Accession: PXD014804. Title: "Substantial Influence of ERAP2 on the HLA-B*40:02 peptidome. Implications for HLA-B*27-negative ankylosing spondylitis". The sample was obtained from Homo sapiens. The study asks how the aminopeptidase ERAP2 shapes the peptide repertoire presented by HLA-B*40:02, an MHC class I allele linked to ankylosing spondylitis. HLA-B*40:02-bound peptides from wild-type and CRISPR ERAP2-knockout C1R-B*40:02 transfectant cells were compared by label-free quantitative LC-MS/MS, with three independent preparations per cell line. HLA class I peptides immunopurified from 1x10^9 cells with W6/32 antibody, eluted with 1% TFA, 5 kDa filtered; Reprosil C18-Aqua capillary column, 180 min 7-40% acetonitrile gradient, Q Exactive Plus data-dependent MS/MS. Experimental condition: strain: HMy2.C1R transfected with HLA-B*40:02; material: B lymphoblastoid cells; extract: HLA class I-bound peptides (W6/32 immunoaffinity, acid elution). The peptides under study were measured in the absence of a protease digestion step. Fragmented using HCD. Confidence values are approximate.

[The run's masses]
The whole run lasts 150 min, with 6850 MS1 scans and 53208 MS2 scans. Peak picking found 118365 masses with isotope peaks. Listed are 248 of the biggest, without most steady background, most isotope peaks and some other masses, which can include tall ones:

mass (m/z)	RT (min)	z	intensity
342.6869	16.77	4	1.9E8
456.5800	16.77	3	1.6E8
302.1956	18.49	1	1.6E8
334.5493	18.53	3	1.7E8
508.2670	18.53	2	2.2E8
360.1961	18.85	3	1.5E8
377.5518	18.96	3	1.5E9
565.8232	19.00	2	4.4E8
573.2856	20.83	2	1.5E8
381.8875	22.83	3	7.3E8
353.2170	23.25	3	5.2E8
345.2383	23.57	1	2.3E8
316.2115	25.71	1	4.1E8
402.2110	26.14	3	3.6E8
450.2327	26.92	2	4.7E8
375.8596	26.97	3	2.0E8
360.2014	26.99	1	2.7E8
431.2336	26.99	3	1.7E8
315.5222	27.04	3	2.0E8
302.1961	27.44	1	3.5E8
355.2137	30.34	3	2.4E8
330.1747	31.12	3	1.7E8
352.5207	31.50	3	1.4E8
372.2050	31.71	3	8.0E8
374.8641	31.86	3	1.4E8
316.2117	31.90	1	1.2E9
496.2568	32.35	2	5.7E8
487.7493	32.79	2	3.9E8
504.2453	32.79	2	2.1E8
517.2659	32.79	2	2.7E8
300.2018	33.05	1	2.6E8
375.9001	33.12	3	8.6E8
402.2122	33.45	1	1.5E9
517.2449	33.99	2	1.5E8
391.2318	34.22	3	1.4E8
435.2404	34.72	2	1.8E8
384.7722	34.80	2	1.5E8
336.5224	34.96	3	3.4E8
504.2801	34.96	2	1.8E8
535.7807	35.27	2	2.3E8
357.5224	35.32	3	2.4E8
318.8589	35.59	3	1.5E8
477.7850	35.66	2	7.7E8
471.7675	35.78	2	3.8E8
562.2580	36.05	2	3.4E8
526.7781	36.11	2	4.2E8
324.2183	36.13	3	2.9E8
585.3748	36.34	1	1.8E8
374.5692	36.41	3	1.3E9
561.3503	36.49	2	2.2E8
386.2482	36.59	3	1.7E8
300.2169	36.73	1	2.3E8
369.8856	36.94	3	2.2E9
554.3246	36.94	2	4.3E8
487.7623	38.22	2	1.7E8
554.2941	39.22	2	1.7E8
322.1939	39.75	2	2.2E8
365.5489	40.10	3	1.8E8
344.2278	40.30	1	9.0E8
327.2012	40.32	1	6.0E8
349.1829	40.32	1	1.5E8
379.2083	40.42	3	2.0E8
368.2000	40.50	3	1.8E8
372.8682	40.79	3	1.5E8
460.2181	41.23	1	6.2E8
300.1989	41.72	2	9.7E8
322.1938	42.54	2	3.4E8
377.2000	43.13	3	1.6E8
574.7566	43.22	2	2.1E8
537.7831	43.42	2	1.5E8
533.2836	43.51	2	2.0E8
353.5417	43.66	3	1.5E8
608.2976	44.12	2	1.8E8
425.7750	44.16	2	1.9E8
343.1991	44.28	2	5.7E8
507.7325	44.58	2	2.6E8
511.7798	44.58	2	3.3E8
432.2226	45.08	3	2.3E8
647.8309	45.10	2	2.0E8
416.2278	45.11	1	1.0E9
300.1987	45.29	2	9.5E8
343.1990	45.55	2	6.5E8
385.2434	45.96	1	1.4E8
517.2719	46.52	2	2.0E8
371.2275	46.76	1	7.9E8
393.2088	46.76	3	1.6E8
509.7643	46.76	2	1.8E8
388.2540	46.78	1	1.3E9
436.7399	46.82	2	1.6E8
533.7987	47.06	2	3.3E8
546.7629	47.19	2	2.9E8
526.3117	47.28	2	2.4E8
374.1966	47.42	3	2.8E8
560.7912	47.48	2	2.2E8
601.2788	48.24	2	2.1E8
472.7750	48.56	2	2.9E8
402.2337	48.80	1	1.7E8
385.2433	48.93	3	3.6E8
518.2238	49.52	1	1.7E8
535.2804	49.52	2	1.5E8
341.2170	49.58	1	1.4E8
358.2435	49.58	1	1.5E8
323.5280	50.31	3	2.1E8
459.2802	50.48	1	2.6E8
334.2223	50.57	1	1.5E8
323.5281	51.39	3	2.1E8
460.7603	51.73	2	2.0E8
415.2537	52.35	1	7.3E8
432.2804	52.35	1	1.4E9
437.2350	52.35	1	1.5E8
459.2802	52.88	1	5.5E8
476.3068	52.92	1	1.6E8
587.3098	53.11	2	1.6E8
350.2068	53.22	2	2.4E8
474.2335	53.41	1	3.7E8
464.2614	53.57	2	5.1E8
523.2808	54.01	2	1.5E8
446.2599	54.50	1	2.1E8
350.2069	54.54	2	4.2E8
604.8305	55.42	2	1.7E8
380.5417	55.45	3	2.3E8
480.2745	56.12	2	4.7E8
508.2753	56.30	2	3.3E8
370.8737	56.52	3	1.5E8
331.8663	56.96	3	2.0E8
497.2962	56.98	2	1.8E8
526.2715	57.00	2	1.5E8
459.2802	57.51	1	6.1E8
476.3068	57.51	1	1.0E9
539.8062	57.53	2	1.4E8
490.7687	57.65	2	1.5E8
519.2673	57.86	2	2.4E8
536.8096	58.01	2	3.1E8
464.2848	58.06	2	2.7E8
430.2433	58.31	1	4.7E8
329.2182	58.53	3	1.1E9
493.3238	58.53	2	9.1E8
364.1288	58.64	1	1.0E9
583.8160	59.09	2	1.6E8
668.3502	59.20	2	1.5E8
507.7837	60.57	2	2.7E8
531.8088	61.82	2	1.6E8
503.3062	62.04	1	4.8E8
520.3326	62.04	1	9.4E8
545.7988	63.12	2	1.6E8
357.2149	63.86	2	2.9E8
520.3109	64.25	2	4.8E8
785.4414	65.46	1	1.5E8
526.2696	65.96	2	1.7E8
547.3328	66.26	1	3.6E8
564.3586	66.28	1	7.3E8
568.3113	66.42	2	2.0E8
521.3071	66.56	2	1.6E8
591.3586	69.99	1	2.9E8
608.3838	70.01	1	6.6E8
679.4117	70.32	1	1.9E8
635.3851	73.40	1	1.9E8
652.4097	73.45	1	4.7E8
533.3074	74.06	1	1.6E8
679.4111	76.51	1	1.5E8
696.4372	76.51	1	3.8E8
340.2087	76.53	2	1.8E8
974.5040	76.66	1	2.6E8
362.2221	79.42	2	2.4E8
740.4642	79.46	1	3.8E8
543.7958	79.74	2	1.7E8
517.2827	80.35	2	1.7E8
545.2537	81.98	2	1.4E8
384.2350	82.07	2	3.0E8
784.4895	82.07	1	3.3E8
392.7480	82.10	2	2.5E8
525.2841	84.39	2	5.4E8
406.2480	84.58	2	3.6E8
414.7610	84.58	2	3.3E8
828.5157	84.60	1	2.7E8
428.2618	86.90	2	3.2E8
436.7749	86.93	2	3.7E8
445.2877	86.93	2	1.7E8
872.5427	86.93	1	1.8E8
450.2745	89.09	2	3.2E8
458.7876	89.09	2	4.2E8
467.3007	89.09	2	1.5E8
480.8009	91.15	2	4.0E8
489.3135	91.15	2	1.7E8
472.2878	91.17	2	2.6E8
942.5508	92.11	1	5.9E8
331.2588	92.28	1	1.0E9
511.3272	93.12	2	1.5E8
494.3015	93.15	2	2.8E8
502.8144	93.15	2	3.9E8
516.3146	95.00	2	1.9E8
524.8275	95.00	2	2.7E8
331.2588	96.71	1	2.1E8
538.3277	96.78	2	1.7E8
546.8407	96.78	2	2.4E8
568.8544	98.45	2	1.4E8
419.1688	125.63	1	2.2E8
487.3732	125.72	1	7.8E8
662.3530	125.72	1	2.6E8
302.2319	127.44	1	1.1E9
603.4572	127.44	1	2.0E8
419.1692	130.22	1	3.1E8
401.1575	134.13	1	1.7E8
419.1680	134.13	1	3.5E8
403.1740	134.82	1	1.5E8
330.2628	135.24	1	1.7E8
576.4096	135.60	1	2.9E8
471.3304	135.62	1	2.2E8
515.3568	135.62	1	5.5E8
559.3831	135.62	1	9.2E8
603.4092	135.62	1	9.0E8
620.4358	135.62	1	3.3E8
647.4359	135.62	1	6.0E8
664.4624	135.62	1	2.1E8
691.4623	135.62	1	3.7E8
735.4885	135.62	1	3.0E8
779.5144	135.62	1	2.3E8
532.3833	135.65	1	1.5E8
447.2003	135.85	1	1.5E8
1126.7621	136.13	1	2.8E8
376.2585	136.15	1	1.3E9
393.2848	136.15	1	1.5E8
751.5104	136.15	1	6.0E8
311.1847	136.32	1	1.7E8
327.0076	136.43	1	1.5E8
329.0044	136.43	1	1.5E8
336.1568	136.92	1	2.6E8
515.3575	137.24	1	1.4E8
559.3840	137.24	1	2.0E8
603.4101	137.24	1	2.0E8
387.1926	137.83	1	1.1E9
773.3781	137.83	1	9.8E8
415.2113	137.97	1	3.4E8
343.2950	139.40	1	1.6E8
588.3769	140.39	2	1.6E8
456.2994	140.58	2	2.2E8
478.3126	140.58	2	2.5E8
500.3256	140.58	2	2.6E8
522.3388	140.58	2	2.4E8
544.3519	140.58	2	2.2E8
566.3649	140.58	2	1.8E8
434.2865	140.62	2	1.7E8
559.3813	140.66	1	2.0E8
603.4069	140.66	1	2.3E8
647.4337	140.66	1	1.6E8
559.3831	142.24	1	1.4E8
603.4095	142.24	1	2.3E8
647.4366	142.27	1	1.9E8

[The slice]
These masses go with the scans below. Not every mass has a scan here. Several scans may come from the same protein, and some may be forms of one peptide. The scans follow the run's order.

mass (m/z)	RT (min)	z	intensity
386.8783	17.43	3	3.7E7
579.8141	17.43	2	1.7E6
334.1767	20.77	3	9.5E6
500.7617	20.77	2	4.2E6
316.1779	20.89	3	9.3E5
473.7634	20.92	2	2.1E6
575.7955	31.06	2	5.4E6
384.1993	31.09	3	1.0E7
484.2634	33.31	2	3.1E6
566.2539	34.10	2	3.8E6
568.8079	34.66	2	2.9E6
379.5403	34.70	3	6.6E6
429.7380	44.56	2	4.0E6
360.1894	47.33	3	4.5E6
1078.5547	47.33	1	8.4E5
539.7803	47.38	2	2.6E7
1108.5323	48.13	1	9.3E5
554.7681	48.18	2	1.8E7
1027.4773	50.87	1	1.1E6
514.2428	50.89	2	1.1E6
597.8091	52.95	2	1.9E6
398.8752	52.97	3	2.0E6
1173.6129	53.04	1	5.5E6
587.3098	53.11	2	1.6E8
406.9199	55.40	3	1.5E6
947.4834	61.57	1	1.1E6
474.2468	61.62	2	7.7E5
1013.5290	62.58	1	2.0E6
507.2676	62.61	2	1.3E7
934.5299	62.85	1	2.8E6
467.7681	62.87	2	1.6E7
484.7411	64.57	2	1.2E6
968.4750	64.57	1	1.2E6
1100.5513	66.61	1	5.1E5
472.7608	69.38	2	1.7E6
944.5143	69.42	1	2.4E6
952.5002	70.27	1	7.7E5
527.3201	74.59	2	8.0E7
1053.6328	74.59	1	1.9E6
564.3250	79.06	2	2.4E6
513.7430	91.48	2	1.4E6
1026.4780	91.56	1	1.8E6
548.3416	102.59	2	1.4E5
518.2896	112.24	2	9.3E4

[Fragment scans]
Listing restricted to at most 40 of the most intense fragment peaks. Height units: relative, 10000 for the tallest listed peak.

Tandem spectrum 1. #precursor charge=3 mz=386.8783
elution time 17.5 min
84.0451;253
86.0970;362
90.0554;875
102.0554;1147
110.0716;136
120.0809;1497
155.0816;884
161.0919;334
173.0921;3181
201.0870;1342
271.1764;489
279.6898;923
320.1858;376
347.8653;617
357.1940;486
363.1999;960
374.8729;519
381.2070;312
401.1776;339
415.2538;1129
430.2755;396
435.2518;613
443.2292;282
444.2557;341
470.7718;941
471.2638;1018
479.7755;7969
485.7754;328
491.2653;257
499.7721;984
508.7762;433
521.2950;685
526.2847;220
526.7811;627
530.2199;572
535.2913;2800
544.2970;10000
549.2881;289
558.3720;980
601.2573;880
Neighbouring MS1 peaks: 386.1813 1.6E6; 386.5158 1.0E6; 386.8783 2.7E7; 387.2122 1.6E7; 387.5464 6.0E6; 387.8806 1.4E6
Explained peaks: 90.0554 [y1 +A]; 161.0919 [y2 +A]; 430.2755 [y4 +RL]; 558.3720 [y5 +K]; 279.6898 [y5(2+)]; 415.2538 [y7(2+) +RD]; 479.7755 [y8(2+) +E]; 320.1858 [y8(3+)]; 544.2970 [y9(2+) +E]; 363.1999 [y9(3+)]; 201.0870 [b2 +AE]; 601.2573 [b5 +ERD]; 443.2292 [b7(2+) +KR]; 499.7721 [b8(2+) +L]; 535.2913 [b9(2+) +A]; 271.1764 [y5-17(2+)]; 470.7718 [y8-18(2+)]; 471.2638 [y8-17(2+)]; 526.2847 [b9-18(2+)]; 526.7811 [b9-17(2+)]; 173.0921 [a2]; 381.2070 [precursor-17(3+)]; 401.1776 [internal-ERD]; 530.2199 [internal-EERD]; 84.0451 [imm(E-18)]; 86.0970 [imm(L/I)]; 102.0554 [imm(E)]
Sequences that fit:
- AEERDKRLAA - 99%
Protein: Small ribosomal subunit protein eS4, X isoform (RPS4X, P62701) (or a close relative)

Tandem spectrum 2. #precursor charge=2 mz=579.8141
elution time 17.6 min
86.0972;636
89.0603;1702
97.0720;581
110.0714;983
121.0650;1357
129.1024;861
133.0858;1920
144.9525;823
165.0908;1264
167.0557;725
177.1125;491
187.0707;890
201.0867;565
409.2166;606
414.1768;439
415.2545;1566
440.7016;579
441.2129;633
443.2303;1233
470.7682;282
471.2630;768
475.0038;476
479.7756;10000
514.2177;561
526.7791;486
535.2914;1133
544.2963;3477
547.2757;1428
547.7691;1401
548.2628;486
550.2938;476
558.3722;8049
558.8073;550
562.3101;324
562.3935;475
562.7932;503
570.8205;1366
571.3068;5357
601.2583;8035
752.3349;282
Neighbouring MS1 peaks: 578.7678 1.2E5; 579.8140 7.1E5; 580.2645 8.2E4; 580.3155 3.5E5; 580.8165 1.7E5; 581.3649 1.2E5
Same neutral mass as scan 1, at another charge and at about the same time. The peaks in common include scan 1's b2, b5, b7(2+), b9(2+), y5, y7(2+), y8(2+) and y9(2+).
Explained peaks: 558.3722 [y5]; 415.2545 [y7(2+) +RD]; 479.7756 [y8(2+) +E]; 544.2963 [y9(2+) +E]; 201.0867 [b2 +AE]; 601.2583 [b5 +ERD]; 443.2303 [b7(2+) +KR]; 535.2914 [b9(2+) +LA]; 470.7682 [y8-18(2+)]; 471.2630 [y8-17(2+)]; 526.7791 [b9-17(2+)]; 571.3068 [precursor-17(2+)]; 86.0972 [imm(L/I)]
Sequences that fit:
- AEERDKRLAA - 99%
Protein: Small ribosomal subunit protein eS4, X isoform (RPS4X, P62701) (or a close relative)

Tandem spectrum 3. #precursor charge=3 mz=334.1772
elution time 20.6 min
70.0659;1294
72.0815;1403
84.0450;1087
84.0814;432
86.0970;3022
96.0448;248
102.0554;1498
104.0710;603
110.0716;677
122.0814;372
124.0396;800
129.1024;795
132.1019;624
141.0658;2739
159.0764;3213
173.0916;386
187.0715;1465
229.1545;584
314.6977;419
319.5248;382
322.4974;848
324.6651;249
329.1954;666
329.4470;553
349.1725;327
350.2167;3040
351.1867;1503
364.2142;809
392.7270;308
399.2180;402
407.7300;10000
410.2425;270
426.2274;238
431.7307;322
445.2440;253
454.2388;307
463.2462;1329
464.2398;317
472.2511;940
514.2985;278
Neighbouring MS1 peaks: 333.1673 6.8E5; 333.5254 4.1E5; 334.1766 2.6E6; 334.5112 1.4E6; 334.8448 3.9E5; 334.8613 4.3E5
Explained peaks: 132.1019 [y1 +L]; 229.1545 [y2 +P]; 514.2985 [y4 +ER]; 364.2142 [y6(2+) +GR]; 407.7300 [y7(2+) +S]; 472.2511 [y8(2+) +E]; 187.0715 [b2 +GE]; 399.2180 [y7-17(2+)]; 463.2462 [y8-18(2+)]; 159.0764 [a2]; 70.0659 [imm(P)]; 84.0450 [imm(E-18)]; 86.0970 [imm(L/I)]; 102.0554 [imm(E)]
Sequences that fit:
- GESGRERPL - 98%
Protein: Ubiquitin carboxyl-terminal hydrolase 11 (USP11, P51784)

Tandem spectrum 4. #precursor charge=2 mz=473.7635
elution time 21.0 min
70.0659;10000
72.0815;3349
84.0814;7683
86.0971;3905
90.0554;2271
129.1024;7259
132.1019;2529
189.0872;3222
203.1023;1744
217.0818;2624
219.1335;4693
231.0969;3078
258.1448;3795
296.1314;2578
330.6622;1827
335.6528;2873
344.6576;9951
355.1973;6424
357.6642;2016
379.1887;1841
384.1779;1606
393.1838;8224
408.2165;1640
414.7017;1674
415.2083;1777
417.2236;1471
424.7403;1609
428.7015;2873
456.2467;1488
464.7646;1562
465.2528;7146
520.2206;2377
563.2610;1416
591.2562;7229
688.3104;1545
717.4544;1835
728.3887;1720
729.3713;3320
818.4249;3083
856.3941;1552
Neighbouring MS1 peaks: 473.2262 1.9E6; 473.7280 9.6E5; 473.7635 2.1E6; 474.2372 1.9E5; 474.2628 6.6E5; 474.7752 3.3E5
Explained peaks: 132.1019 [y1 +L]; 219.1335 [y2 +S]; 818.4249 [y8]; 258.1448 [b2 +KE]; 728.3887 [b7]; 408.2165 [b8(2+) +S]; 456.2467 [b4-17]; 465.2528 [precursor-17(2+)]; 70.0659 [imm(P)]; 84.0814 [imm(K-17)]; 86.0971 [imm(L/I)]
Sequences that fit:
- KEKSGPTSL - 98%
Protein: Breast carcinoma-amplified sequence 1 (BCAS1, O75363)
Probably mixed in: SEM[Oxidation]RAPPAA, charge 2, m/z 473.23; its peaks: 90.0554 [y1]; 217.0818 [b2]; 355.1973 [y4]; 520.2206 [b4]; 591.2562 [b5]; 688.3104 [b6]; 729.3713 [y7]; 856.3941 [b8]

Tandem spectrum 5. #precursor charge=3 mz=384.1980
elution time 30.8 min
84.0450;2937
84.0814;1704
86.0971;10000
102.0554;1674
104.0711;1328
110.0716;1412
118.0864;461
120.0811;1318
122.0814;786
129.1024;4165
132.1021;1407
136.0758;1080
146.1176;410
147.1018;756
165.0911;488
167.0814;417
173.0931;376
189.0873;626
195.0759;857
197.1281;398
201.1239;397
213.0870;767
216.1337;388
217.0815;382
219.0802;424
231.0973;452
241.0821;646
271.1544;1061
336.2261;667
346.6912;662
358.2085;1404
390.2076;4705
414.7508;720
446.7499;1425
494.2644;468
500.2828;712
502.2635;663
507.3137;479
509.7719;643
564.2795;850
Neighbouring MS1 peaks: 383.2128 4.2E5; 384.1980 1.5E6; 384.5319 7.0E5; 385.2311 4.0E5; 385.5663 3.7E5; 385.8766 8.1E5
Explained peaks: 132.1021 [y1 +L]; 564.2795 [y4 +M[Oxidation]RE]; 346.6912 [y5(2+) +K]; 390.2076 [y6(2+) +S]; 446.7499 [y7(2+) +I]; 500.2828 [y4-64]; 358.2085 [y6-64(2+)]; 414.7508 [y7-64(2+)]; 502.2635 [y8-18(2+)]; 241.0821 [b2-18]; 102.0554 [a1]; 231.0973 [a2]; 201.1239 [internal-IS]; 216.1337 [internal-SK]; 84.0450 [imm(E-18)]; 84.0814 [imm(K-17)]; 86.0971 [imm(L/I)]
Sequences that fit:
- EEISKM[Oxidation]REL - 99%
Protein: Stress-70 protein, mitochondrial (HSPA9, P38646)

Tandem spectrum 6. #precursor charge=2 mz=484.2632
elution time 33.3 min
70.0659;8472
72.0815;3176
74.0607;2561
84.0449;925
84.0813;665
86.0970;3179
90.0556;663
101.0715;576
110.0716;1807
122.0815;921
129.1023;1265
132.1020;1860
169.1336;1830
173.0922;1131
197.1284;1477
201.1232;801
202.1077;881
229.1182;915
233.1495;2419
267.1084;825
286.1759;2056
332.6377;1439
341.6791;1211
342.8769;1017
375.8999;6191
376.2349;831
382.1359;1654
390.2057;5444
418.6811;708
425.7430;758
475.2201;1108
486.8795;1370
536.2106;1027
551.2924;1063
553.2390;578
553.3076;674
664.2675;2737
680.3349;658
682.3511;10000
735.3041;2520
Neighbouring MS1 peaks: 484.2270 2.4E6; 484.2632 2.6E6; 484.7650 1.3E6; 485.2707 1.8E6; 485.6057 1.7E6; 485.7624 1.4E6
Explained peaks: 90.0556 [y1 +A]; 286.1759 [y3 +PV]; 229.1182 [b2 +VE]; 553.3076 [b5 +RPA]; 682.3511 [b6 +E]; 341.6791 [b6(2+)]; 390.2057 [b7(2+) +P]; 201.1232 [a2]; 169.1336 [internal-PV-28]; 197.1284 [internal-PV]; 70.0659 [imm(P)]; 72.0815 [imm(V)]; 84.0449 [imm(E-18)]
Sequences that fit:
- VERPAEPVA - 99%
Protein: Death-inducer obliterator 1 (DIDO1, Q9BTC0)
Probably mixed in: HEDPGQATL, charge 2, m/z 484.23; its peaks: 132.1020 [y1]; 233.1495 [y2]; 267.1084 [b2]; 382.1359 [b3]; 536.2106 [b5]; 664.2675 [b6]; 735.3041 [b7]

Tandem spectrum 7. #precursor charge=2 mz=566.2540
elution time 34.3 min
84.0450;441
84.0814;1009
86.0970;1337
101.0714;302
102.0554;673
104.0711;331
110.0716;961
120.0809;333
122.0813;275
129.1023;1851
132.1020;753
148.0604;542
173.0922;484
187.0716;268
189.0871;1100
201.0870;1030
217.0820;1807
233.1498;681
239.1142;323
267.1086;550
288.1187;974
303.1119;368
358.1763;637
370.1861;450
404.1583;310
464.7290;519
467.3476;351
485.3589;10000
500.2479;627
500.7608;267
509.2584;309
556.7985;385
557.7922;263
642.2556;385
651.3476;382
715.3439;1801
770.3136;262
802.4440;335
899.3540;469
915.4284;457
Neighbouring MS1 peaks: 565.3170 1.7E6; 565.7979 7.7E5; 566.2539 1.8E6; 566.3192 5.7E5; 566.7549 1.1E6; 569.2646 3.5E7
Explained peaks: 303.1119 [y2 +HM[Oxidation]]; 404.1583 [y3 +T]; 715.3439 [y6 +PTL]; 358.1763 [y6(2+)]; 915.4284 [y8 +AE]; 217.0820 [b2 +SE]; 288.1187 [b3 +A]; 239.1142 [y2-64]; 651.3476 [y6-64]; 189.0871 [a2]; 84.0450 [imm(E-18)]; 86.0970 [imm(L/I)]; 102.0554 [imm(E)]; 110.0716 [imm(H)]
Sequences that fit:
- SEAEPTLTHM[Oxidation] - 98%
Protein: NAD-dependent protein deacetylase sirtuin-7 (SIRT7, Q9NRC8)

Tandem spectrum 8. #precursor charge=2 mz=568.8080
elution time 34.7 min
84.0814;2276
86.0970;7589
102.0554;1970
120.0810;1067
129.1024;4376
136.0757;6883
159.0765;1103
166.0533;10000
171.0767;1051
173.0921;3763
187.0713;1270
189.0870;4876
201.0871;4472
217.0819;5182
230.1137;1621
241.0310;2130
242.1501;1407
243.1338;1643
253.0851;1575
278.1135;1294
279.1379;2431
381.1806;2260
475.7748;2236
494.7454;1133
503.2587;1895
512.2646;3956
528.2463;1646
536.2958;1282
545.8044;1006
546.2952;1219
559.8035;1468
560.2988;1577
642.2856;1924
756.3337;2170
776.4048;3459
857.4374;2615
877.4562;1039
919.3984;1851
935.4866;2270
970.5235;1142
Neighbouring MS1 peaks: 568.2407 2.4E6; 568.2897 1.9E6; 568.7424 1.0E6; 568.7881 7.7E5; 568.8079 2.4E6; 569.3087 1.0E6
Explained peaks: 475.7748 [y8(2+)]; 187.0713 [b2 +GE]; 776.4048 [b7]; 877.4562 [b8 +T]; 503.2587 [b9(2+) +Q]; 242.1501 [y2-18]; 243.1338 [y2-17]; 494.7454 [b9-17(2+)]; 159.0765 [a2]; 559.8035 [precursor-18(2+)]; 560.2988 [precursor-17(2+)]; 84.0814 [imm(K-17)]; 86.0970 [imm(L/I)]; 102.0554 [imm(E)]; 120.0810 [imm(F)]
Sequences that fit:
- GEFRTGKTQI - 75%
- GEFRTGKTQL - 15%
Protein: DNA repair protein RAD51 homolog 1 (RAD51, Q06609) (or a close relative)
Probably mixed in: SEYNNFKSM[Oxidation], charge 2, m/z 568.24; its peaks: 166.0533 [y1]; 217.0819 [b2]; 253.0851 [y2]; 381.1806 [y3]; 528.2463 [y4]; 756.3337 [y6]; 919.3984 [y7]

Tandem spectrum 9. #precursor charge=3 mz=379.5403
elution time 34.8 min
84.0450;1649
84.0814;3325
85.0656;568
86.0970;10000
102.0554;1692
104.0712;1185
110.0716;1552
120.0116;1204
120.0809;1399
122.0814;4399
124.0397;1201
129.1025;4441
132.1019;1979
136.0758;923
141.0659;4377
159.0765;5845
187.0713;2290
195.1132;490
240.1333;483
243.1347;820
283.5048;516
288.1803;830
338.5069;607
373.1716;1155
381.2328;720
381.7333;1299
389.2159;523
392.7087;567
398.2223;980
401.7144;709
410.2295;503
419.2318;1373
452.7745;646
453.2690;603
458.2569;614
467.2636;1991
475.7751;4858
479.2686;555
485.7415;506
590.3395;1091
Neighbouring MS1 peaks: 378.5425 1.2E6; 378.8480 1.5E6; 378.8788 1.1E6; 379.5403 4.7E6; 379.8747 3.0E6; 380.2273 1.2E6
Explained peaks: 132.1019 [y1 +I]; 475.7751 [y8(2+)]; 187.0713 [b2 +GE]; 243.1347 [y2-17]; 467.2636 [y8-17(2+)]; 159.0765 [a2]; 84.0450 [imm(E-18)]; 84.0814 [imm(K-17)]; 86.0970 [imm(L/I)]; 102.0554 [imm(E)]; 120.0809 [imm(F)]
Sequences that fit:
- GEFRTGKTQI - 50%
- GEFRTGKTQL - 10%
Protein: DNA repair protein RAD51 homolog 1 (RAD51, Q06609) (or a close relative), if the peptide is right

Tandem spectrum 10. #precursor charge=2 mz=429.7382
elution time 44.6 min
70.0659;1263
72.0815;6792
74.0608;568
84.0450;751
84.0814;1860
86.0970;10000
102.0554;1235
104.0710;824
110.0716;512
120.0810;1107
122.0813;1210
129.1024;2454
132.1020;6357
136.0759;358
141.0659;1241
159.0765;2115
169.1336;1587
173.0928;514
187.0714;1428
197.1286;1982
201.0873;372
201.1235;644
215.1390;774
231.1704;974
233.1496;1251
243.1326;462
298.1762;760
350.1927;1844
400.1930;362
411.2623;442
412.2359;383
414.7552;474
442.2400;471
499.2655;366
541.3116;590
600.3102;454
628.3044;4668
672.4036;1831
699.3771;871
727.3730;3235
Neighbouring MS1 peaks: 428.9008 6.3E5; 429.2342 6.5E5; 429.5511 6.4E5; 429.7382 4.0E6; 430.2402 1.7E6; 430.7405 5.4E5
Explained peaks: 132.1020 [y1 +L]; 231.1704 [y2 +V]; 672.4036 [y6]; 187.0714 [b2 +GE]; 400.1930 [b4 +GR]; 499.2655 [b5 +V]; 628.3044 [b6 +E]; 727.3730 [b7 +V]; 159.0765 [a2]; 600.3102 [a6]; 699.3771 [a7]; 442.2400 [internal-EGRV]; 72.0815 [imm(V)]; 84.0450 [imm(E-18)]; 86.0970 [imm(L/I)]; 102.0554 [imm(E)]
Sequences that fit:
- GEGRVEVL - 98%
Protein: Lysyl oxidase homolog 2 (LOXL2, Q9Y4K0) (or a close relative)

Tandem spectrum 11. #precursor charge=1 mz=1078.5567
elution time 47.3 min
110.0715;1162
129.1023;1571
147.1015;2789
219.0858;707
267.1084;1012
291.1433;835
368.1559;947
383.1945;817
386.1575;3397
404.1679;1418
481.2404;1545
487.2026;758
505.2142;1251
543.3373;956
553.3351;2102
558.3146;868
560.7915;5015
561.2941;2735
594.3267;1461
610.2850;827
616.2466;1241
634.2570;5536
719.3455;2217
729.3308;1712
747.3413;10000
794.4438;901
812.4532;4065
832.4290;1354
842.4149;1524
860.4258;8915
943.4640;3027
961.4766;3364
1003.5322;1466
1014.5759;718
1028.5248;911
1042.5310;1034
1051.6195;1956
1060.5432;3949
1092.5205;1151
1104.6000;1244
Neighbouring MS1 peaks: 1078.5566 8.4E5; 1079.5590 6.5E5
Explained peaks: 812.4532 [y7]; 267.1084 [b2 +HE]; 404.1679 [b3 +H]; 505.2142 [b4 +T]; 634.2570 [b5 +E]; 747.3413 [b6 +I]; 860.4258 [b7 +L]; 961.4766 [b8 +T]; 794.4438 [y7-18]; 487.2026 [b4-18]; 616.2466 [b5-18]; 729.3308 [b6-18]; 842.4149 [b7-18]; 943.4640 [b8-18]; 719.3455 [a6]; 832.4290 [a7]; 1060.5432 [precursor-18]; 368.1559 [internal-EHT]; 481.2404 [internal-HTEI]; 110.0715 [imm(H)]
Sequences that fit:
- HEHTEILTV - 99%
Protein: Malignant T-cell-amplified sequence 2 (MCTS2, A0A3B3IRV3)

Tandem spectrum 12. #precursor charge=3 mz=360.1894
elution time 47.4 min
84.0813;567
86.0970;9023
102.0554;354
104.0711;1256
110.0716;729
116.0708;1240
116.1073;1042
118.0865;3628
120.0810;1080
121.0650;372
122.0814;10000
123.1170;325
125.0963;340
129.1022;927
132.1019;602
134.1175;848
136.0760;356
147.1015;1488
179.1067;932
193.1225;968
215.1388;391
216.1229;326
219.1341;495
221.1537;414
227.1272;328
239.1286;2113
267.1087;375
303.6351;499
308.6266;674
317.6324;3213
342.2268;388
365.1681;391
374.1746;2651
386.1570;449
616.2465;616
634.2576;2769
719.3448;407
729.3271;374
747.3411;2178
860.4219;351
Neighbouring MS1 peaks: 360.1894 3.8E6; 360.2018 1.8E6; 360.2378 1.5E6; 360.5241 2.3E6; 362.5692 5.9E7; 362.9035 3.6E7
The same neutral mass as scan 11, in a different charge state and at about the same time. The peaks in common include that scan's b2, b5, b6 and b7.
Explained peaks: 118.0865 [y1 +V]; 219.1341 [y2 +T]; 267.1087 [b2 +HE]; 634.2576 [b5 +HTE]; 317.6324 [b5(2+)]; 747.3411 [b6 +I]; 374.1746 [b6(2+)]; 860.4219 [b7 +L]; 386.1570 [b3-18]; 616.2465 [b5-18]; 308.6266 [b5-18(2+)]; 729.3271 [b6-18]; 365.1681 [b6-18(2+)]; 719.3448 [a6]; 215.1388 [internal-LT]; 86.0970 [imm(L/I)]; 102.0554 [imm(E)]; 110.0716 [imm(H)]
Sequences that fit:
- HEHTEILTV - 99%
Protein: Malignant T-cell-amplified sequence 2 (MCTS2, A0A3B3IRV3)

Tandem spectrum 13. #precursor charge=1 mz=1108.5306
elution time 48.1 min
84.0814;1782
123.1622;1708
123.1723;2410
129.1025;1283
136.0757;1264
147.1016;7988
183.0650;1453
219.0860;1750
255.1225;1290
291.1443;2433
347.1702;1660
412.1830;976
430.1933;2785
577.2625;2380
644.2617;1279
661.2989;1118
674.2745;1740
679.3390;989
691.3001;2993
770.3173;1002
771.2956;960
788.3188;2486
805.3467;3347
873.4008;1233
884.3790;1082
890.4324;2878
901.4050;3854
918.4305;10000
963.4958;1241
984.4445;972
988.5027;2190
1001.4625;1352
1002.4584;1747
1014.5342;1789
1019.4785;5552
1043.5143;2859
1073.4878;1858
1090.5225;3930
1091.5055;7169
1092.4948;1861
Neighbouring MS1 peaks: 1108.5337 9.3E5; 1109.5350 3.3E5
Explained peaks: 679.3390 [y6]; 430.1933 [b4]; 577.2625 [b5 +F]; 691.3001 [b6 +N]; 805.3467 [b7 +N]; 918.4305 [b8 +L]; 1019.4785 [b9 +T]; 674.2745 [b6-17]; 788.3188 [b7-17]; 901.4050 [b8-17]; 1001.4625 [b9-18]; 1002.4584 [b9-17]; 890.4324 [a8]; 1090.5225 [precursor-18]; 1091.5055 [precursor-17]; 84.0814 [imm(K-17)]
Sequences that fit:
- KEGDFNNLTA - 99%
Protein: Periodic tryptophan protein 2 homolog (PWP2, Q15269)

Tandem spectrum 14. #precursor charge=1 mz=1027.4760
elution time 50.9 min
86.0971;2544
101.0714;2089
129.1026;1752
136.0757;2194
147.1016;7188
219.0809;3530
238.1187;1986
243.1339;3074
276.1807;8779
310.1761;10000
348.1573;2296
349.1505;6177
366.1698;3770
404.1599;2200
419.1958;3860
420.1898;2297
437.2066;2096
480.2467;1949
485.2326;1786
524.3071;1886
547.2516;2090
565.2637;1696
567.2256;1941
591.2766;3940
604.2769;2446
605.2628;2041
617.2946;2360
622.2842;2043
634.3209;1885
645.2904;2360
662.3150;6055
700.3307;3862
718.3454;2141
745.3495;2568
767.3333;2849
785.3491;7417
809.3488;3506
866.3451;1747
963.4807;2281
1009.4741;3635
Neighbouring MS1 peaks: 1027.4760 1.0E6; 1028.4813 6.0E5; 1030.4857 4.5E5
Explained peaks: 366.1698 [y3 +M[Oxidation]TV]; 437.2066 [y4 +A]; 565.2637 [y5 +Q]; 622.2842 [y6 +G]; 785.3491 [y7 +Y]; 243.1339 [b2 +LE]; 591.2766 [b5 +YGQ]; 662.3150 [b6 +A]; 809.3488 [b7 +M[Oxidation]]; 348.1573 [y3-18]; 419.1958 [y4-18]; 547.2516 [y5-18]; 604.2769 [y6-18]; 605.2628 [y6-17]; 767.3333 [y7-18]; 645.2904 [b6-17]; 745.3495 [b7-64]; 634.3209 [a6]; 963.4807 [precursor-64]; 1009.4741 [precursor-18]; 219.0809 [internal-AM[Oxidation]]; 349.1505 [internal-YGQ]; 404.1599 [internal-GQAM[Oxidation]]; 420.1898 [internal-YGQA]; 86.0971 [imm(L/I)]; 101.0714 [imm(Q)]; 136.0757 [imm(Y)]
Sequences that fit:
- LEYGQAM[Oxidation]TV - 99%
Protein: U11/U12 small nuclear ribonucleoprotein 25 kDa protein (SNRNP25, Q9BV90)

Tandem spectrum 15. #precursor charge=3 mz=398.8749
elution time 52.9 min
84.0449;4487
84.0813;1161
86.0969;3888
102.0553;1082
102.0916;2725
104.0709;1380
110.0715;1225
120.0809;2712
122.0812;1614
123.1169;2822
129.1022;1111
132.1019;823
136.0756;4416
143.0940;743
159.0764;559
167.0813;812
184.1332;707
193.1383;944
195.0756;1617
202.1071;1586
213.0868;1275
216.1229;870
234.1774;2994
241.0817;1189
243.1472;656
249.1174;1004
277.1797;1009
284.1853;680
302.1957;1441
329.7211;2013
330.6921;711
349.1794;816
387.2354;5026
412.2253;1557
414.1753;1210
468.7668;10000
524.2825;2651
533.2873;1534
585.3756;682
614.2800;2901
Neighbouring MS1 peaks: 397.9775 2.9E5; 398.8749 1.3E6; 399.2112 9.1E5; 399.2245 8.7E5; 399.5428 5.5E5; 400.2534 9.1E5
Explained peaks: 132.1019 [y1 +L]; 329.7211 [y5(2+)]; 387.2354 [y6(2+) +D]; 468.7668 [y7(2+) +Y]; 533.2873 [y8(2+) +E]; 524.2825 [y8-18(2+)]; 241.0817 [b2-18]; 102.0553 [a1]; 84.0449 [imm(E-18)]; 86.0969 [imm(L/I)]; 136.0756 [imm(Y)]
Sequences that fit:
- EEYDRLRTL - 99%
Protein: Rho-related GTP-binding protein RhoG (RHOG, P84095)

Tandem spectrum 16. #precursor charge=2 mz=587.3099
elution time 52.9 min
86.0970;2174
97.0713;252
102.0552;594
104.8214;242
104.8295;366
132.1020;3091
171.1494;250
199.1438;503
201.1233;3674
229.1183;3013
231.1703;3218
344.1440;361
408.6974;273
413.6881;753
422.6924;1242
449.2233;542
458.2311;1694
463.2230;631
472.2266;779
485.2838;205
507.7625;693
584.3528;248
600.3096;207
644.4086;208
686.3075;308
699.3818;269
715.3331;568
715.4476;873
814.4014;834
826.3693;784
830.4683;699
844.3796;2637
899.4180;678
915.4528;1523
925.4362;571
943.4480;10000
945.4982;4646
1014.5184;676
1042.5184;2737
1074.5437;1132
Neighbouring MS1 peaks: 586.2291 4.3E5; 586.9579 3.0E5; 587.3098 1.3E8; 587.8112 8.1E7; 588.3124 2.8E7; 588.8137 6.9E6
Explained peaks: 132.1020 [y1 +L]; 231.1703 [y2 +V]; 644.4086 [y6]; 715.4476 [y7 +A]; 830.4683 [y8 +D]; 945.4982 [y9 +D]; 1074.5437 [y10 +E]; 229.1183 [b2 +VE]; 344.1440 [b3 +D]; 686.3075 [b6 +DAR]; 844.3796 [b8 +GT]; 422.6924 [b8(2+)]; 943.4480 [b9 +V]; 472.2266 [b9(2+)]; 1042.5184 [b10 +V]; 826.3693 [b8-18]; 413.6881 [b8-18(2+)]; 925.4362 [b9-18]; 463.2230 [b9-18(2+)]; 201.1233 [a2]; 915.4528 [a9]; 1014.5184 [a10]; 171.1494 [internal-VV-28]; 199.1438 [internal-VV]; 86.0970 [imm(L/I)]; 102.0552 [imm(E)]
Sequences that fit:
- VEDDARGTVVL - 99%
Protein: Integrin beta-7 (ITGB7, P26010)

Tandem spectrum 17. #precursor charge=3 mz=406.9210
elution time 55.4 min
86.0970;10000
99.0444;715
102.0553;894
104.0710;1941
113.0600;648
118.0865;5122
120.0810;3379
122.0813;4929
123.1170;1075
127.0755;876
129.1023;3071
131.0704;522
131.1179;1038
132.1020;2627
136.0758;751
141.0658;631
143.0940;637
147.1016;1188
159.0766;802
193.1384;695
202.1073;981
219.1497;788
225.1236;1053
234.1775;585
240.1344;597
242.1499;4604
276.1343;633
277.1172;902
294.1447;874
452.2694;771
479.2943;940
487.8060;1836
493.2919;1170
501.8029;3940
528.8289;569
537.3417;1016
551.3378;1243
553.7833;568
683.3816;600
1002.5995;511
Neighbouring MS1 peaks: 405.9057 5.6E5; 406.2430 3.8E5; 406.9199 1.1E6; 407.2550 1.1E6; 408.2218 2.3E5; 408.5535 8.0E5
Explained peaks: 118.0865 [y1 +V]; 452.2694 [b7(2+)]; 1002.5995 [b8 +V]; 501.8029 [b8(2+)]; 551.3378 [b9(2+) +V]; 240.1344 [b2-18]; 493.2919 [b8-17(2+)]; 277.1172 [internal-EF]; 86.0970 [imm(L/I)]; 102.0553 [imm(E)]; 120.0810 [imm(F)]
Sequences that fit:
- KEKKIEFVVV - 90%
Protein: Trifunctional purine biosynthetic protein adenosine-3 (GART, P22102)

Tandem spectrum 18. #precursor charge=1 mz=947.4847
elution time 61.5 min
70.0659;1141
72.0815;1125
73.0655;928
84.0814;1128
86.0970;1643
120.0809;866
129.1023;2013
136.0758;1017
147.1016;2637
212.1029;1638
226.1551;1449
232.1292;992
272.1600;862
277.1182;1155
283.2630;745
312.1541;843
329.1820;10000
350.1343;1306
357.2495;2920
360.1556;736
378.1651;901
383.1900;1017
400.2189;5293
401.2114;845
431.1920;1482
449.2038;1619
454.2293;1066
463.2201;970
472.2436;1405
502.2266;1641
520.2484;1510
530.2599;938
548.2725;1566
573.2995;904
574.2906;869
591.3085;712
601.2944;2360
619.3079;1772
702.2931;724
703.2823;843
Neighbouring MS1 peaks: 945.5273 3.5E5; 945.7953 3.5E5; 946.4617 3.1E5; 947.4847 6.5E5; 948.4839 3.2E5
Explained peaks: 232.1292 [y2 +NV]; 329.1820 [y3 +P]; 400.2189 [y4 +A]; 277.1182 [b2 +FE]; 378.1651 [b3 +T]; 449.2038 [b4 +A]; 548.2725 [b5 +V]; 619.3079 [b6 +A]; 383.1900 [y4-17]; 431.1920 [b4-18]; 530.2599 [b5-18]; 601.2944 [b6-18]; 212.1029 [internal-PN]; 272.1600 [internal-TAV]; 70.0659 [imm(P)]; 72.0815 [imm(V)]; 120.0809 [imm(F)]
Sequences that fit:
- FETAVAPNV - 98%
Protein: Ski oncogene (SKI, P12755)

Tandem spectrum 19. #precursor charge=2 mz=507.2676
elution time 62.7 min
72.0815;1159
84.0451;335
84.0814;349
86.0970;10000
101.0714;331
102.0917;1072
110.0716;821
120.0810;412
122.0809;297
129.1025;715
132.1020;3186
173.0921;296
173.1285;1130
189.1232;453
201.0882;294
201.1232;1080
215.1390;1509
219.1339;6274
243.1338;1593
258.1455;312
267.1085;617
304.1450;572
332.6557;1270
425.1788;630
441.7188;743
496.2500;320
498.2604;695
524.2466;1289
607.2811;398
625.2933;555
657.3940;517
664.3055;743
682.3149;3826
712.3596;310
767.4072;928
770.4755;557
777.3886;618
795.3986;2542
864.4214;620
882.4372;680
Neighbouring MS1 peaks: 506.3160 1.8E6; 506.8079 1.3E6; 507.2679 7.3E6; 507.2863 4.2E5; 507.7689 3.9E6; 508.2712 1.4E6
Explained peaks: 132.1020 [y1 +L]; 219.1339 [y2 +S]; 267.1085 [b2 +HE]; 425.1788 [b4 +SA]; 524.2466 [b5 +V]; 625.2933 [b6 +T]; 682.3149 [b7 +G]; 795.3986 [b8 +L]; 882.4372 [b9 +S]; 441.7188 [b9(2+)]; 201.1232 [y2-18]; 607.2811 [b6-18]; 304.1450 [b6-18(2+)]; 664.3055 [b7-18]; 332.6557 [b7-18(2+)]; 777.3886 [b8-18]; 864.4214 [b9-18]; 496.2500 [a5]; 767.4072 [a8]; 498.2604 [precursor-18(2+)]; 258.1455 [internal-SAV]; 72.0815 [imm(V)]; 84.0451 [imm(E-18)]; 86.0970 [imm(L/I)]; 110.0716 [imm(H)]
Sequences that fit:
- HESAVTGLSL - 99%
Protein: Pre-mRNA-processing factor 19 (PRPF19, Q9UMS4)

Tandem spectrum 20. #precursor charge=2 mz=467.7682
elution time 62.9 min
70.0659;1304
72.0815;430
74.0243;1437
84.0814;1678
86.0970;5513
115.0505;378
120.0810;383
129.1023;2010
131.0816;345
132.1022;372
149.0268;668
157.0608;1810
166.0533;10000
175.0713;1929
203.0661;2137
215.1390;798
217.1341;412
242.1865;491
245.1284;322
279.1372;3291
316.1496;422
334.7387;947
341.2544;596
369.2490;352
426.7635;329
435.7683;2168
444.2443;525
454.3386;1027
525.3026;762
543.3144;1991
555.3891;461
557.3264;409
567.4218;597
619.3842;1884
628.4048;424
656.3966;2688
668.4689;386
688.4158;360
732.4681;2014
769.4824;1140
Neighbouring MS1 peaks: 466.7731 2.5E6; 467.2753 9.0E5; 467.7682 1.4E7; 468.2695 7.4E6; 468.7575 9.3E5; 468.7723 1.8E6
Explained peaks: 166.0533 [y1 +M[Oxidation]]; 279.1372 [y2 +L]; 619.3842 [y5 +KVI]; 732.4681 [y6 +L]; 203.0661 [b2 +SD]; 316.1496 [b3 +L]; 444.2443 [b4 +K]; 543.3144 [b5 +V]; 656.3966 [b6 +I]; 769.4824 [b7 +L]; 215.1390 [y2-64]; 555.3891 [y5-64]; 668.4689 [y6-64]; 525.3026 [b5-18]; 175.0713 [a2]; 628.4048 [a6]; 435.7683 [precursor-64(2+)]; 242.1865 [internal-LK]; 341.2544 [internal-LKV]; 454.3386 [internal-LKVI]; 72.0815 [imm(V)]; 84.0814 [imm(K-17)]; 86.0970 [imm(L/I)]
Sequences that fit:
- SDLKVILM[Oxidation] - 99%
Protein: ATP-dependent DNA/RNA helicase DHX36 (DHX36, Q9H2U1)

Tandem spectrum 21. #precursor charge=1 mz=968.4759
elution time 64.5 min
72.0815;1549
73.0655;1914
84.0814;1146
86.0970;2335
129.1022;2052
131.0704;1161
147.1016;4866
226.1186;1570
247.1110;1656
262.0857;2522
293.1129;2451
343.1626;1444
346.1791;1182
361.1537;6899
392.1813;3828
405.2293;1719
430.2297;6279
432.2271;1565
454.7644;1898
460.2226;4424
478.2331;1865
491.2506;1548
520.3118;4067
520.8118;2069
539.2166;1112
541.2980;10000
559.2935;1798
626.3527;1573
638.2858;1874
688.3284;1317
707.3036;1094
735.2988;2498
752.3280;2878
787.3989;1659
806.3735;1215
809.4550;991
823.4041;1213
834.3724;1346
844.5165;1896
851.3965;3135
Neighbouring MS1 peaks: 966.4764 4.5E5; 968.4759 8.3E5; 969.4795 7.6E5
Explained peaks: 478.2331 [y4]; 293.1129 [b2 +YE]; 392.1813 [b3 +V]; 491.2506 [b4 +V]; 638.2858 [b5 +M[Oxidation]]; 752.3280 [b6 +N]; 851.3965 [b7 +V]; 460.2226 [y4-18]; 787.3989 [y7-18]; 688.3284 [b6-64]; 735.2988 [b6-17]; 834.3724 [b7-17]; 823.4041 [a7]; 346.1791 [internal-VVM[Oxidation]]; 361.1537 [internal-VM[Oxidation]N]; 72.0815 [imm(V)]
Sequences that fit:
- YEVVM[Oxidation]NVV - 99%
Protein: WASH complex subunit 4 (WASHC4, Q2M389)

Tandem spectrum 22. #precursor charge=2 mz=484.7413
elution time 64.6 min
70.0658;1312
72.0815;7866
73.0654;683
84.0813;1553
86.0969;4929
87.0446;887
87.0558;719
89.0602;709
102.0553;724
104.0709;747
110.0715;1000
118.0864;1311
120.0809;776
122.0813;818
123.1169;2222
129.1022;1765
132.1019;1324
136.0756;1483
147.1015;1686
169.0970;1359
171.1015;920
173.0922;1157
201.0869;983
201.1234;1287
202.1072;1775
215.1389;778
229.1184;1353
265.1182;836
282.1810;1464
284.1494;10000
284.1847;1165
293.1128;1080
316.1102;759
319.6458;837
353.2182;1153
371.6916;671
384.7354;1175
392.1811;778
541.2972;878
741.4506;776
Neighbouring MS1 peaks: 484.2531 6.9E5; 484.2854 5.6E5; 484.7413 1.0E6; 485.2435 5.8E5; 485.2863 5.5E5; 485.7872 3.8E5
Explained peaks: 118.0864 [y1 +V]; 293.1128 [b2 +YE]; 392.1811 [b3 +V]; 265.1182 [a2]; 72.0815 [imm(V)]; 87.0558 [imm(N)]; 102.0553 [imm(E)]; 136.0756 [imm(Y)]
Sequences that fit:
- YEVVM[Oxidation]NVV - 90%
Protein: WASH complex subunit 4 (WASHC4, Q2M389)

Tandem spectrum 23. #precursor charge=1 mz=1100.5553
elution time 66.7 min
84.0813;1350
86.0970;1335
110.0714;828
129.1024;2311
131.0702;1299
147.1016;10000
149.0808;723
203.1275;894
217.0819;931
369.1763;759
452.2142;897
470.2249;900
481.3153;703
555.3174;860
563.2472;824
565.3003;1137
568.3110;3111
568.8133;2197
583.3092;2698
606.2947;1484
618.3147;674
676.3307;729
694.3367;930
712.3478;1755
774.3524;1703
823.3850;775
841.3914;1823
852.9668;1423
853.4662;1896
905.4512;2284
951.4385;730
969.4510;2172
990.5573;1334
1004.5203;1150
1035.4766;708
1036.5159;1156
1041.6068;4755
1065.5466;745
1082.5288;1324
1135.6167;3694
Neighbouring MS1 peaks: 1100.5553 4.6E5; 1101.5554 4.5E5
Explained peaks: 369.1763 [b3 +[Gln->pyro-Glu]-QEK]; 470.2249 [b4 +T]; 583.3092 [b5 +I]; 712.3478 [b6 +E]; 841.3914 [b7 +E]; 969.4510 [b8 +Q]; 452.2142 [b4-18]; 565.3003 [b5-18]; 694.3367 [b6-18]; 823.3850 [b7-18]; 951.4385 [b8-18]; 1082.5288 [precursor-18]; 84.0813 [imm(K-17)]; 86.0970 [imm(L/I)]
Sequences that fit:
- [Gln->pyro-Glu]-QEKTIEEQL - 90%
Protein: PALM2-AKAP2 fusion protein (PALM2AKAP2, Q9Y2D5)

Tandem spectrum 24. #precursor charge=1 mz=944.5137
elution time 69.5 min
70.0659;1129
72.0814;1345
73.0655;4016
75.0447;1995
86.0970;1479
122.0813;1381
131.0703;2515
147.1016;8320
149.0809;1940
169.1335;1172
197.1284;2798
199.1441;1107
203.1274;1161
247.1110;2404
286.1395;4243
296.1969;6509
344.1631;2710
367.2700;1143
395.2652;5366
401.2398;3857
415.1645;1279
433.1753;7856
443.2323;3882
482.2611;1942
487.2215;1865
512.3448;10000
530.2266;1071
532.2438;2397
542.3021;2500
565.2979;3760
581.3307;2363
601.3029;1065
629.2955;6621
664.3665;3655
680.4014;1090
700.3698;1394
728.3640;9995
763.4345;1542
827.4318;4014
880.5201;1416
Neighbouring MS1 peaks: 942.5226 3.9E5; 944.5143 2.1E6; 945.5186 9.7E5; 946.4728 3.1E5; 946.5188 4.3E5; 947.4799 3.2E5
Explained peaks: 512.3448 [y5]; 286.1395 [b3 +GEV]; 433.1753 [b4 +M[Oxidation]]; 530.2266 [b5 +P]; 629.2955 [b6 +V]; 728.3640 [b7 +V]; 827.4318 [b8 +V]; 199.1441 [y2-18]; 415.1645 [b4-18]; 565.2979 [b6-64]; 664.3665 [b7-64]; 763.4345 [b8-64]; 601.3029 [a6]; 700.3698 [a7]; 296.1969 [internal-PVV]; 344.1631 [internal-VM[Oxidation]P]; 395.2652 [internal-PVVV]; 443.2323 [internal-VM[Oxidation]PV]; 70.0659 [imm(P)]; 72.0814 [imm(V)]
Sequences that fit:
- GEVM[Oxidation]PVVVV - 99%
Protein: U11/U12 small nuclear ribonucleoprotein 25 kDa protein (SNRNP25, Q9BV90)

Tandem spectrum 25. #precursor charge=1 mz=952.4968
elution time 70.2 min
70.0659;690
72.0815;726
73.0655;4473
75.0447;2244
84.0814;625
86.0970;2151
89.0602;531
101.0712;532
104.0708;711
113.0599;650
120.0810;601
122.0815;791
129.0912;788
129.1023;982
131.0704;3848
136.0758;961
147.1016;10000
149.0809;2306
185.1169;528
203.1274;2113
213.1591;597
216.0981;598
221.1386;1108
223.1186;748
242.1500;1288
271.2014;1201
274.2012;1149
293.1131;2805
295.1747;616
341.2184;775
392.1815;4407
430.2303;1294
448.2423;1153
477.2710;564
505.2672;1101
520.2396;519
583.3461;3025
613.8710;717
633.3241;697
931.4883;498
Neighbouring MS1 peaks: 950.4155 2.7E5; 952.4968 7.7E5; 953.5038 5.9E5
Explained peaks: 448.2423 [y4]; 293.1131 [b2 +YE]; 392.1815 [b3 +V]; 505.2672 [b4 +I]; 633.3241 [b5 +Q]; 430.2303 [y4-18]; 477.2710 [a4]; 341.2184 [internal-VIQ]; 72.0815 [imm(V)]; 86.0970 [imm(L/I)]; 101.0712 [imm(Q)]; 136.0758 [imm(Y)]
Sequences that fit:
- YEVIQSTL - 99%
Protein: Trifunctional purine biosynthetic protein adenosine-3 (GART, P22102)

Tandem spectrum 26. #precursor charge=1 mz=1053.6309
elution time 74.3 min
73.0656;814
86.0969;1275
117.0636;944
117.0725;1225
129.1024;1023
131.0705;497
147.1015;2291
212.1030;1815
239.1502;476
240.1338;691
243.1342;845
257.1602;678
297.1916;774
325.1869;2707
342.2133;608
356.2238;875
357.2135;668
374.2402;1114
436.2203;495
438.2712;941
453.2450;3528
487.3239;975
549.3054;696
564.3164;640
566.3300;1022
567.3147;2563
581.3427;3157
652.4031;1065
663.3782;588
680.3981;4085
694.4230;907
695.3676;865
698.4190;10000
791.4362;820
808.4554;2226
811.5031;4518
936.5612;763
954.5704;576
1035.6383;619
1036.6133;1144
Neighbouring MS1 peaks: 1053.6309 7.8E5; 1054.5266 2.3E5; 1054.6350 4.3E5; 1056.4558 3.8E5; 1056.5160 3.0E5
Explained peaks: 374.2402 [y3 +QKV]; 487.3239 [y4 +I]; 698.4190 [y6 +PN]; 811.5031 [y7 +L]; 243.1342 [b2 +IE]; 567.3147 [b5 +LPN]; 680.3981 [b6 +I]; 808.4554 [b7 +Q]; 549.3054 [b5-18]; 663.3782 [b6-17]; 791.4362 [b7-17]; 652.4031 [a6]; 1036.6133 [precursor-17]; 212.1030 [internal-PN]; 257.1602 [internal-QK]; 325.1869 [internal-LPN]; 438.2712 [internal-LPNI]; 453.2450 [internal-PNIQ]; 581.3427 [internal-PNIQK]; 86.0969 [imm(L/I)]
Sequences that fit:
- IELPNIQKV - 99%
Protein: Ubiquitin carboxyl-terminal hydrolase 11 (USP11, P51784)

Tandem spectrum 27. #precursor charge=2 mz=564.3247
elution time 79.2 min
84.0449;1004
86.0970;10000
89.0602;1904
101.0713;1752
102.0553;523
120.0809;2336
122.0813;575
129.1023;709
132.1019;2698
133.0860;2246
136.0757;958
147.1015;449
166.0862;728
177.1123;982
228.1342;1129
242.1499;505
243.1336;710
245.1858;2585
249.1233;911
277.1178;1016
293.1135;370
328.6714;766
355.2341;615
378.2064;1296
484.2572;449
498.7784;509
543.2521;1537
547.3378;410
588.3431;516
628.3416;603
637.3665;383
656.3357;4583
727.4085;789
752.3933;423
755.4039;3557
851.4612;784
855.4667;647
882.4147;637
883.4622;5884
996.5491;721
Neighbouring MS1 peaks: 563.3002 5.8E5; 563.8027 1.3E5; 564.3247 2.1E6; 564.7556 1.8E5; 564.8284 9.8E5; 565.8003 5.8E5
Explained peaks: 132.1019 [y1 +L]; 245.1858 [y2 +L]; 543.2521 [b4]; 656.3357 [b5 +I]; 328.6714 [b5(2+)]; 755.4039 [b6 +V]; 378.2064 [b6(2+)]; 883.4622 [b7 +Q]; 996.5491 [b8 +L]; 498.7784 [b8(2+)]; 355.2341 [y3-18]; 628.3416 [a5]; 727.4085 [a6]; 855.4667 [a7]; 228.1342 [internal-VQ]; 242.1499 [internal-QI]; 84.0449 [imm(E-18)]; 86.0970 [imm(L/I)]; 101.0713 [imm(Q)]; 102.0553 [imm(E)]
Sequences that fit:
- REEQIVQLL - 98%
Protein: ATP-dependent DNA/RNA helicase DHX36 (DHX36, Q9H2U1)

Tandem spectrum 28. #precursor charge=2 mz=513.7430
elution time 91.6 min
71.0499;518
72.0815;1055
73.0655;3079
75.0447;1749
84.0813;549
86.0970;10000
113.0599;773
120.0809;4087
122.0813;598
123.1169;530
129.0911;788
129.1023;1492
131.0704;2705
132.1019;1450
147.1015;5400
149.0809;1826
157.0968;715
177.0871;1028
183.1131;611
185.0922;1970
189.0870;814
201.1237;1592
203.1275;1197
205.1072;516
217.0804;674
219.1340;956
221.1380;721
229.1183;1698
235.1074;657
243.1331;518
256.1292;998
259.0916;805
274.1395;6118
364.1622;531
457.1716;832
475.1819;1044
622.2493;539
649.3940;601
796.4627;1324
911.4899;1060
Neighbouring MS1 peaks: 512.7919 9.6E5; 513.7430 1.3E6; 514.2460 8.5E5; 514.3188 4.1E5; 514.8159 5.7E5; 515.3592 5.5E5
Explained peaks: 177.0871 [y2 +SA]; 274.1395 [y3 +P]; 259.0916 [b2 +EE]; 256.1292 [y3-18]; 475.1819 [b4-18]; 622.2493 [b5-18]; 86.0970 [imm(L/I)]; 120.0809 [imm(F)]
Sequences that fit:
- EEFSFIPSA - 90%
Protein: Cyclin-dependent kinase 12 (CDK12, Q9NYV4)

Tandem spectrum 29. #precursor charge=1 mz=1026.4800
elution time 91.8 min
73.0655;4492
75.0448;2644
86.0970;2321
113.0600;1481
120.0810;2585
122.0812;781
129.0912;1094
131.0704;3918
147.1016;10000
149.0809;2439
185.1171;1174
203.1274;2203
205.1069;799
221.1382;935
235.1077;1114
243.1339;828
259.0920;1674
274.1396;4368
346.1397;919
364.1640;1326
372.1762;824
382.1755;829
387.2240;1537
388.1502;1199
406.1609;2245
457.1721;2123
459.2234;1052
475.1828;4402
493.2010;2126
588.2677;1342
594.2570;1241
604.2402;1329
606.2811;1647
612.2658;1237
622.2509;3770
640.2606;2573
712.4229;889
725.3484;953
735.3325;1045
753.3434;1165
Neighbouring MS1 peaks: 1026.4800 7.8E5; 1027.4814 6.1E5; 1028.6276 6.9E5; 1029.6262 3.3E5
Explained peaks: 274.1396 [y3 +PSA]; 387.2240 [y4 +I]; 259.0920 [b2 +EE]; 406.1609 [b3 +F]; 640.2606 [b5 +SF]; 753.3434 [b6 +I]; 475.1828 [b4-18]; 622.2509 [b5-18]; 735.3325 [b6-18]; 612.2658 [a5]; 725.3484 [a6]; 364.1640 [internal-FSF-18]; 382.1755 [internal-FSF]; 86.0970 [imm(L/I)]; 120.0810 [imm(F)]
Sequences that fit:
- EEFSFIPSA - 99%
Protein: Cyclin-dependent kinase 12 (CDK12, Q9NYV4)

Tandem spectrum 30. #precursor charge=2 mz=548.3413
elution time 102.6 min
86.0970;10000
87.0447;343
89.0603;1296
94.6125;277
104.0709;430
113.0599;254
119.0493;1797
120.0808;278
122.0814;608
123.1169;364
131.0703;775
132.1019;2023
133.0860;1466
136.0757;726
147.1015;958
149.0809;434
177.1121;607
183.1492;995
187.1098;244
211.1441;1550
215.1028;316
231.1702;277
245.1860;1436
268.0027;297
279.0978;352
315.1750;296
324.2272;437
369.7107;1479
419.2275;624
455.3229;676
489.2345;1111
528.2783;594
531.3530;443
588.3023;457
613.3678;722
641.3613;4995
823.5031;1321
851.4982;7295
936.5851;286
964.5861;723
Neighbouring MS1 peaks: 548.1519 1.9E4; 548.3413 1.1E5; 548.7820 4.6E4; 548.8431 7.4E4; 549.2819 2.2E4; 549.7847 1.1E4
Explained peaks: 132.1019 [y1 +L]; 245.1860 [y2 +I]; 455.3229 [y4 +PL]; 528.2783 [b4]; 641.3613 [b5 +I]; 369.7107 [b6(2+) +P]; 851.4982 [b7 +L]; 964.5861 [b8 +I]; 613.3678 [a5]; 823.5031 [a7]; 936.5851 [a8]; 183.1492 [internal-IP-28]; 211.1441 [internal-IP]; 324.2272 [internal-LIP]; 86.0970 [imm(L/I)]
Sequences that fit:
- REELIPLIL - 95%
Protein: RAB11-binding protein RELCH (RELCH, Q9P260)

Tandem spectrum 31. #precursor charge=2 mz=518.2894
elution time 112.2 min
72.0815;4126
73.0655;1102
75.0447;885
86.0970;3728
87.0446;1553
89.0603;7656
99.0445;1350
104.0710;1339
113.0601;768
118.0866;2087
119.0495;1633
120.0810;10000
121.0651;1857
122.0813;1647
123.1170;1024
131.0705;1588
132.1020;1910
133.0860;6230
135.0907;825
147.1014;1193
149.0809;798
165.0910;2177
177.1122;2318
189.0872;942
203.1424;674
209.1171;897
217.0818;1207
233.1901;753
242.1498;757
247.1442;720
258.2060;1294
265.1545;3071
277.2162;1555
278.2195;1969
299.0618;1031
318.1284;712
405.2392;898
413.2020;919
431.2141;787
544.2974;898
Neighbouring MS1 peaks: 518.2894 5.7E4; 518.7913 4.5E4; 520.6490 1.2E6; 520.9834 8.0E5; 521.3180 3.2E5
Explained peaks: 118.0866 [y1 +V]; 265.1545 [y2 +F]; 217.0818 [b2 +SE]; 318.1284 [b3 +T]; 431.2141 [b4 +L]; 544.2974 [b5 +L]; 247.1442 [y2-18]; 413.2020 [b4-18]; 189.0872 [a2]; 72.0815 [imm(V)]; 86.0970 [imm(L/I)]; 120.0810 [imm(F)]
Sequences that fit:
- SETLLQVFV - 99%
Protein: Sphingomyelin phosphodiesterase 4 (SMPD4, Q9NXE4)

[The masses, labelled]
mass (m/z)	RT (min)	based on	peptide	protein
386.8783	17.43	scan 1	AEERDKRLAA	RPS4X (or a close relative)
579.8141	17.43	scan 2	AEERDKRLAA	RPS4X (or a close relative)
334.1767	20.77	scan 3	GESGRERPL	USP11
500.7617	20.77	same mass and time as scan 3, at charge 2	GESGRERPL	USP11
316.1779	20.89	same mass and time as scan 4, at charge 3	KEKSGPTSL	BCAS1
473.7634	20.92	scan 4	KEKSGPTSL	BCAS1
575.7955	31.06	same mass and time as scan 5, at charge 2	EEISKM[Oxidation]REL	HSPA9
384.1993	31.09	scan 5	EEISKM[Oxidation]REL	HSPA9
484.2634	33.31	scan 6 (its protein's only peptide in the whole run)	VERPAEPVA	DIDO1 (rests on one peptide)
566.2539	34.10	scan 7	SEAEPTLTHM[Oxidation]	SIRT7
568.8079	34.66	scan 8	GEFRTGKTQI (I or L uncertain)	RAD51 (or a close relative)
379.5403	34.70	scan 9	GEFRTGKTQI (uncertain)	RAD51 (or a close relative), if the peptide is right
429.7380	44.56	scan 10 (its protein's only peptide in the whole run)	GEGRVEVL	LOXL2 (or a close relative) (rests on one peptide)
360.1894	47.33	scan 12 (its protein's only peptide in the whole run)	HEHTEILTV	MCTS2 (rests on one peptide)
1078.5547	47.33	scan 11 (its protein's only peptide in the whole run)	HEHTEILTV	MCTS2 (rests on one peptide)
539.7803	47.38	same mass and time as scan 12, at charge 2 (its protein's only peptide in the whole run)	HEHTEILTV	MCTS2 (rests on one peptide)
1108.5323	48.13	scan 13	KEGDFNNLTA	PWP2
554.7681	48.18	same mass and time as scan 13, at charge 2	KEGDFNNLTA	PWP2
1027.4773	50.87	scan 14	LEYGQAM[Oxidation]TV	SNRNP25
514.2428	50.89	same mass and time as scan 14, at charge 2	LEYGQAM[Oxidation]TV	SNRNP25
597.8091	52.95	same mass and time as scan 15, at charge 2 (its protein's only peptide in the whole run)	EEYDRLRTL	RHOG (rests on one peptide)
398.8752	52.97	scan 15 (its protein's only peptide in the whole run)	EEYDRLRTL	RHOG (rests on one peptide)
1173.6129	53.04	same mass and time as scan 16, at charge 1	VEDDARGTVVL	ITGB7
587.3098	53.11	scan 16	VEDDARGTVVL	ITGB7
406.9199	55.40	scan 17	KEKKIEFVVV	GART
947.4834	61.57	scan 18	FETAVAPNV	SKI
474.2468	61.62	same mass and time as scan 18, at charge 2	FETAVAPNV	SKI
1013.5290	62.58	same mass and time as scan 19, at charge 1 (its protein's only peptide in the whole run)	HESAVTGLSL	PRPF19 (rests on one peptide)
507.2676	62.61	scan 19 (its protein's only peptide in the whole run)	HESAVTGLSL	PRPF19 (rests on one peptide)
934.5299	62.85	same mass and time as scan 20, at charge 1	SDLKVILM[Oxidation]	DHX36
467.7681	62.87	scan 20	SDLKVILM[Oxidation]	DHX36
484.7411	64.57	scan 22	YEVVM[Oxidation]NVV	WASHC4
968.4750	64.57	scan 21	YEVVM[Oxidation]NVV	WASHC4
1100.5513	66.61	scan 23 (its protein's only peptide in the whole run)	[Gln->pyro-Glu]-QEKTIEEQL	PALM2AKAP2 (rests on one peptide)
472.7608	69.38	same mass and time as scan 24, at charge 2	GEVM[Oxidation]PVVVV	SNRNP25
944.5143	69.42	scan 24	GEVM[Oxidation]PVVVV	SNRNP25
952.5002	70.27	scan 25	YEVIQSTL	GART
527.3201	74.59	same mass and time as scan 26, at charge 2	IELPNIQKV	USP11
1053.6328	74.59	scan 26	IELPNIQKV	USP11
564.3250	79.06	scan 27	REEQIVQLL	DHX36
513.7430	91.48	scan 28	EEFSFIPSA	CDK12
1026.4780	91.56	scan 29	EEFSFIPSA	CDK12
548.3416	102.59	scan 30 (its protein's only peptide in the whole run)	REELIPLIL	RELCH (rests on one peptide)
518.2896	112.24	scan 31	SETLLQVFV	SMPD4

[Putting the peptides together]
- Scans 3 and 26: 2 peptides of Ubiquitin carboxyl-terminal hydrolase 11 (USP11, P51784). These scans cover residues 88-96 and 184-192 of its 963 residues.
- Scans 14 and 24: 2 peptides of U11/U12 small nuclear ribonucleoprotein 25 kDa protein (SNRNP25, Q9BV90). These scans cover residues 35-43 and 50-58 of its 132 residues.
- Scans 17 and 25: 2 peptides of Trifunctional purine biosynthetic protein adenosine-3 (GART, P22102). These scans cover residues 63-72 and 310-317 of its 1010 residues.
- Scans 20 and 27: 2 peptides of ATP-dependent DNA/RNA helicase DHX36 (DHX36, Q9H2U1). These scans cover residues 91-99 and 358-365 of its 1008 residues.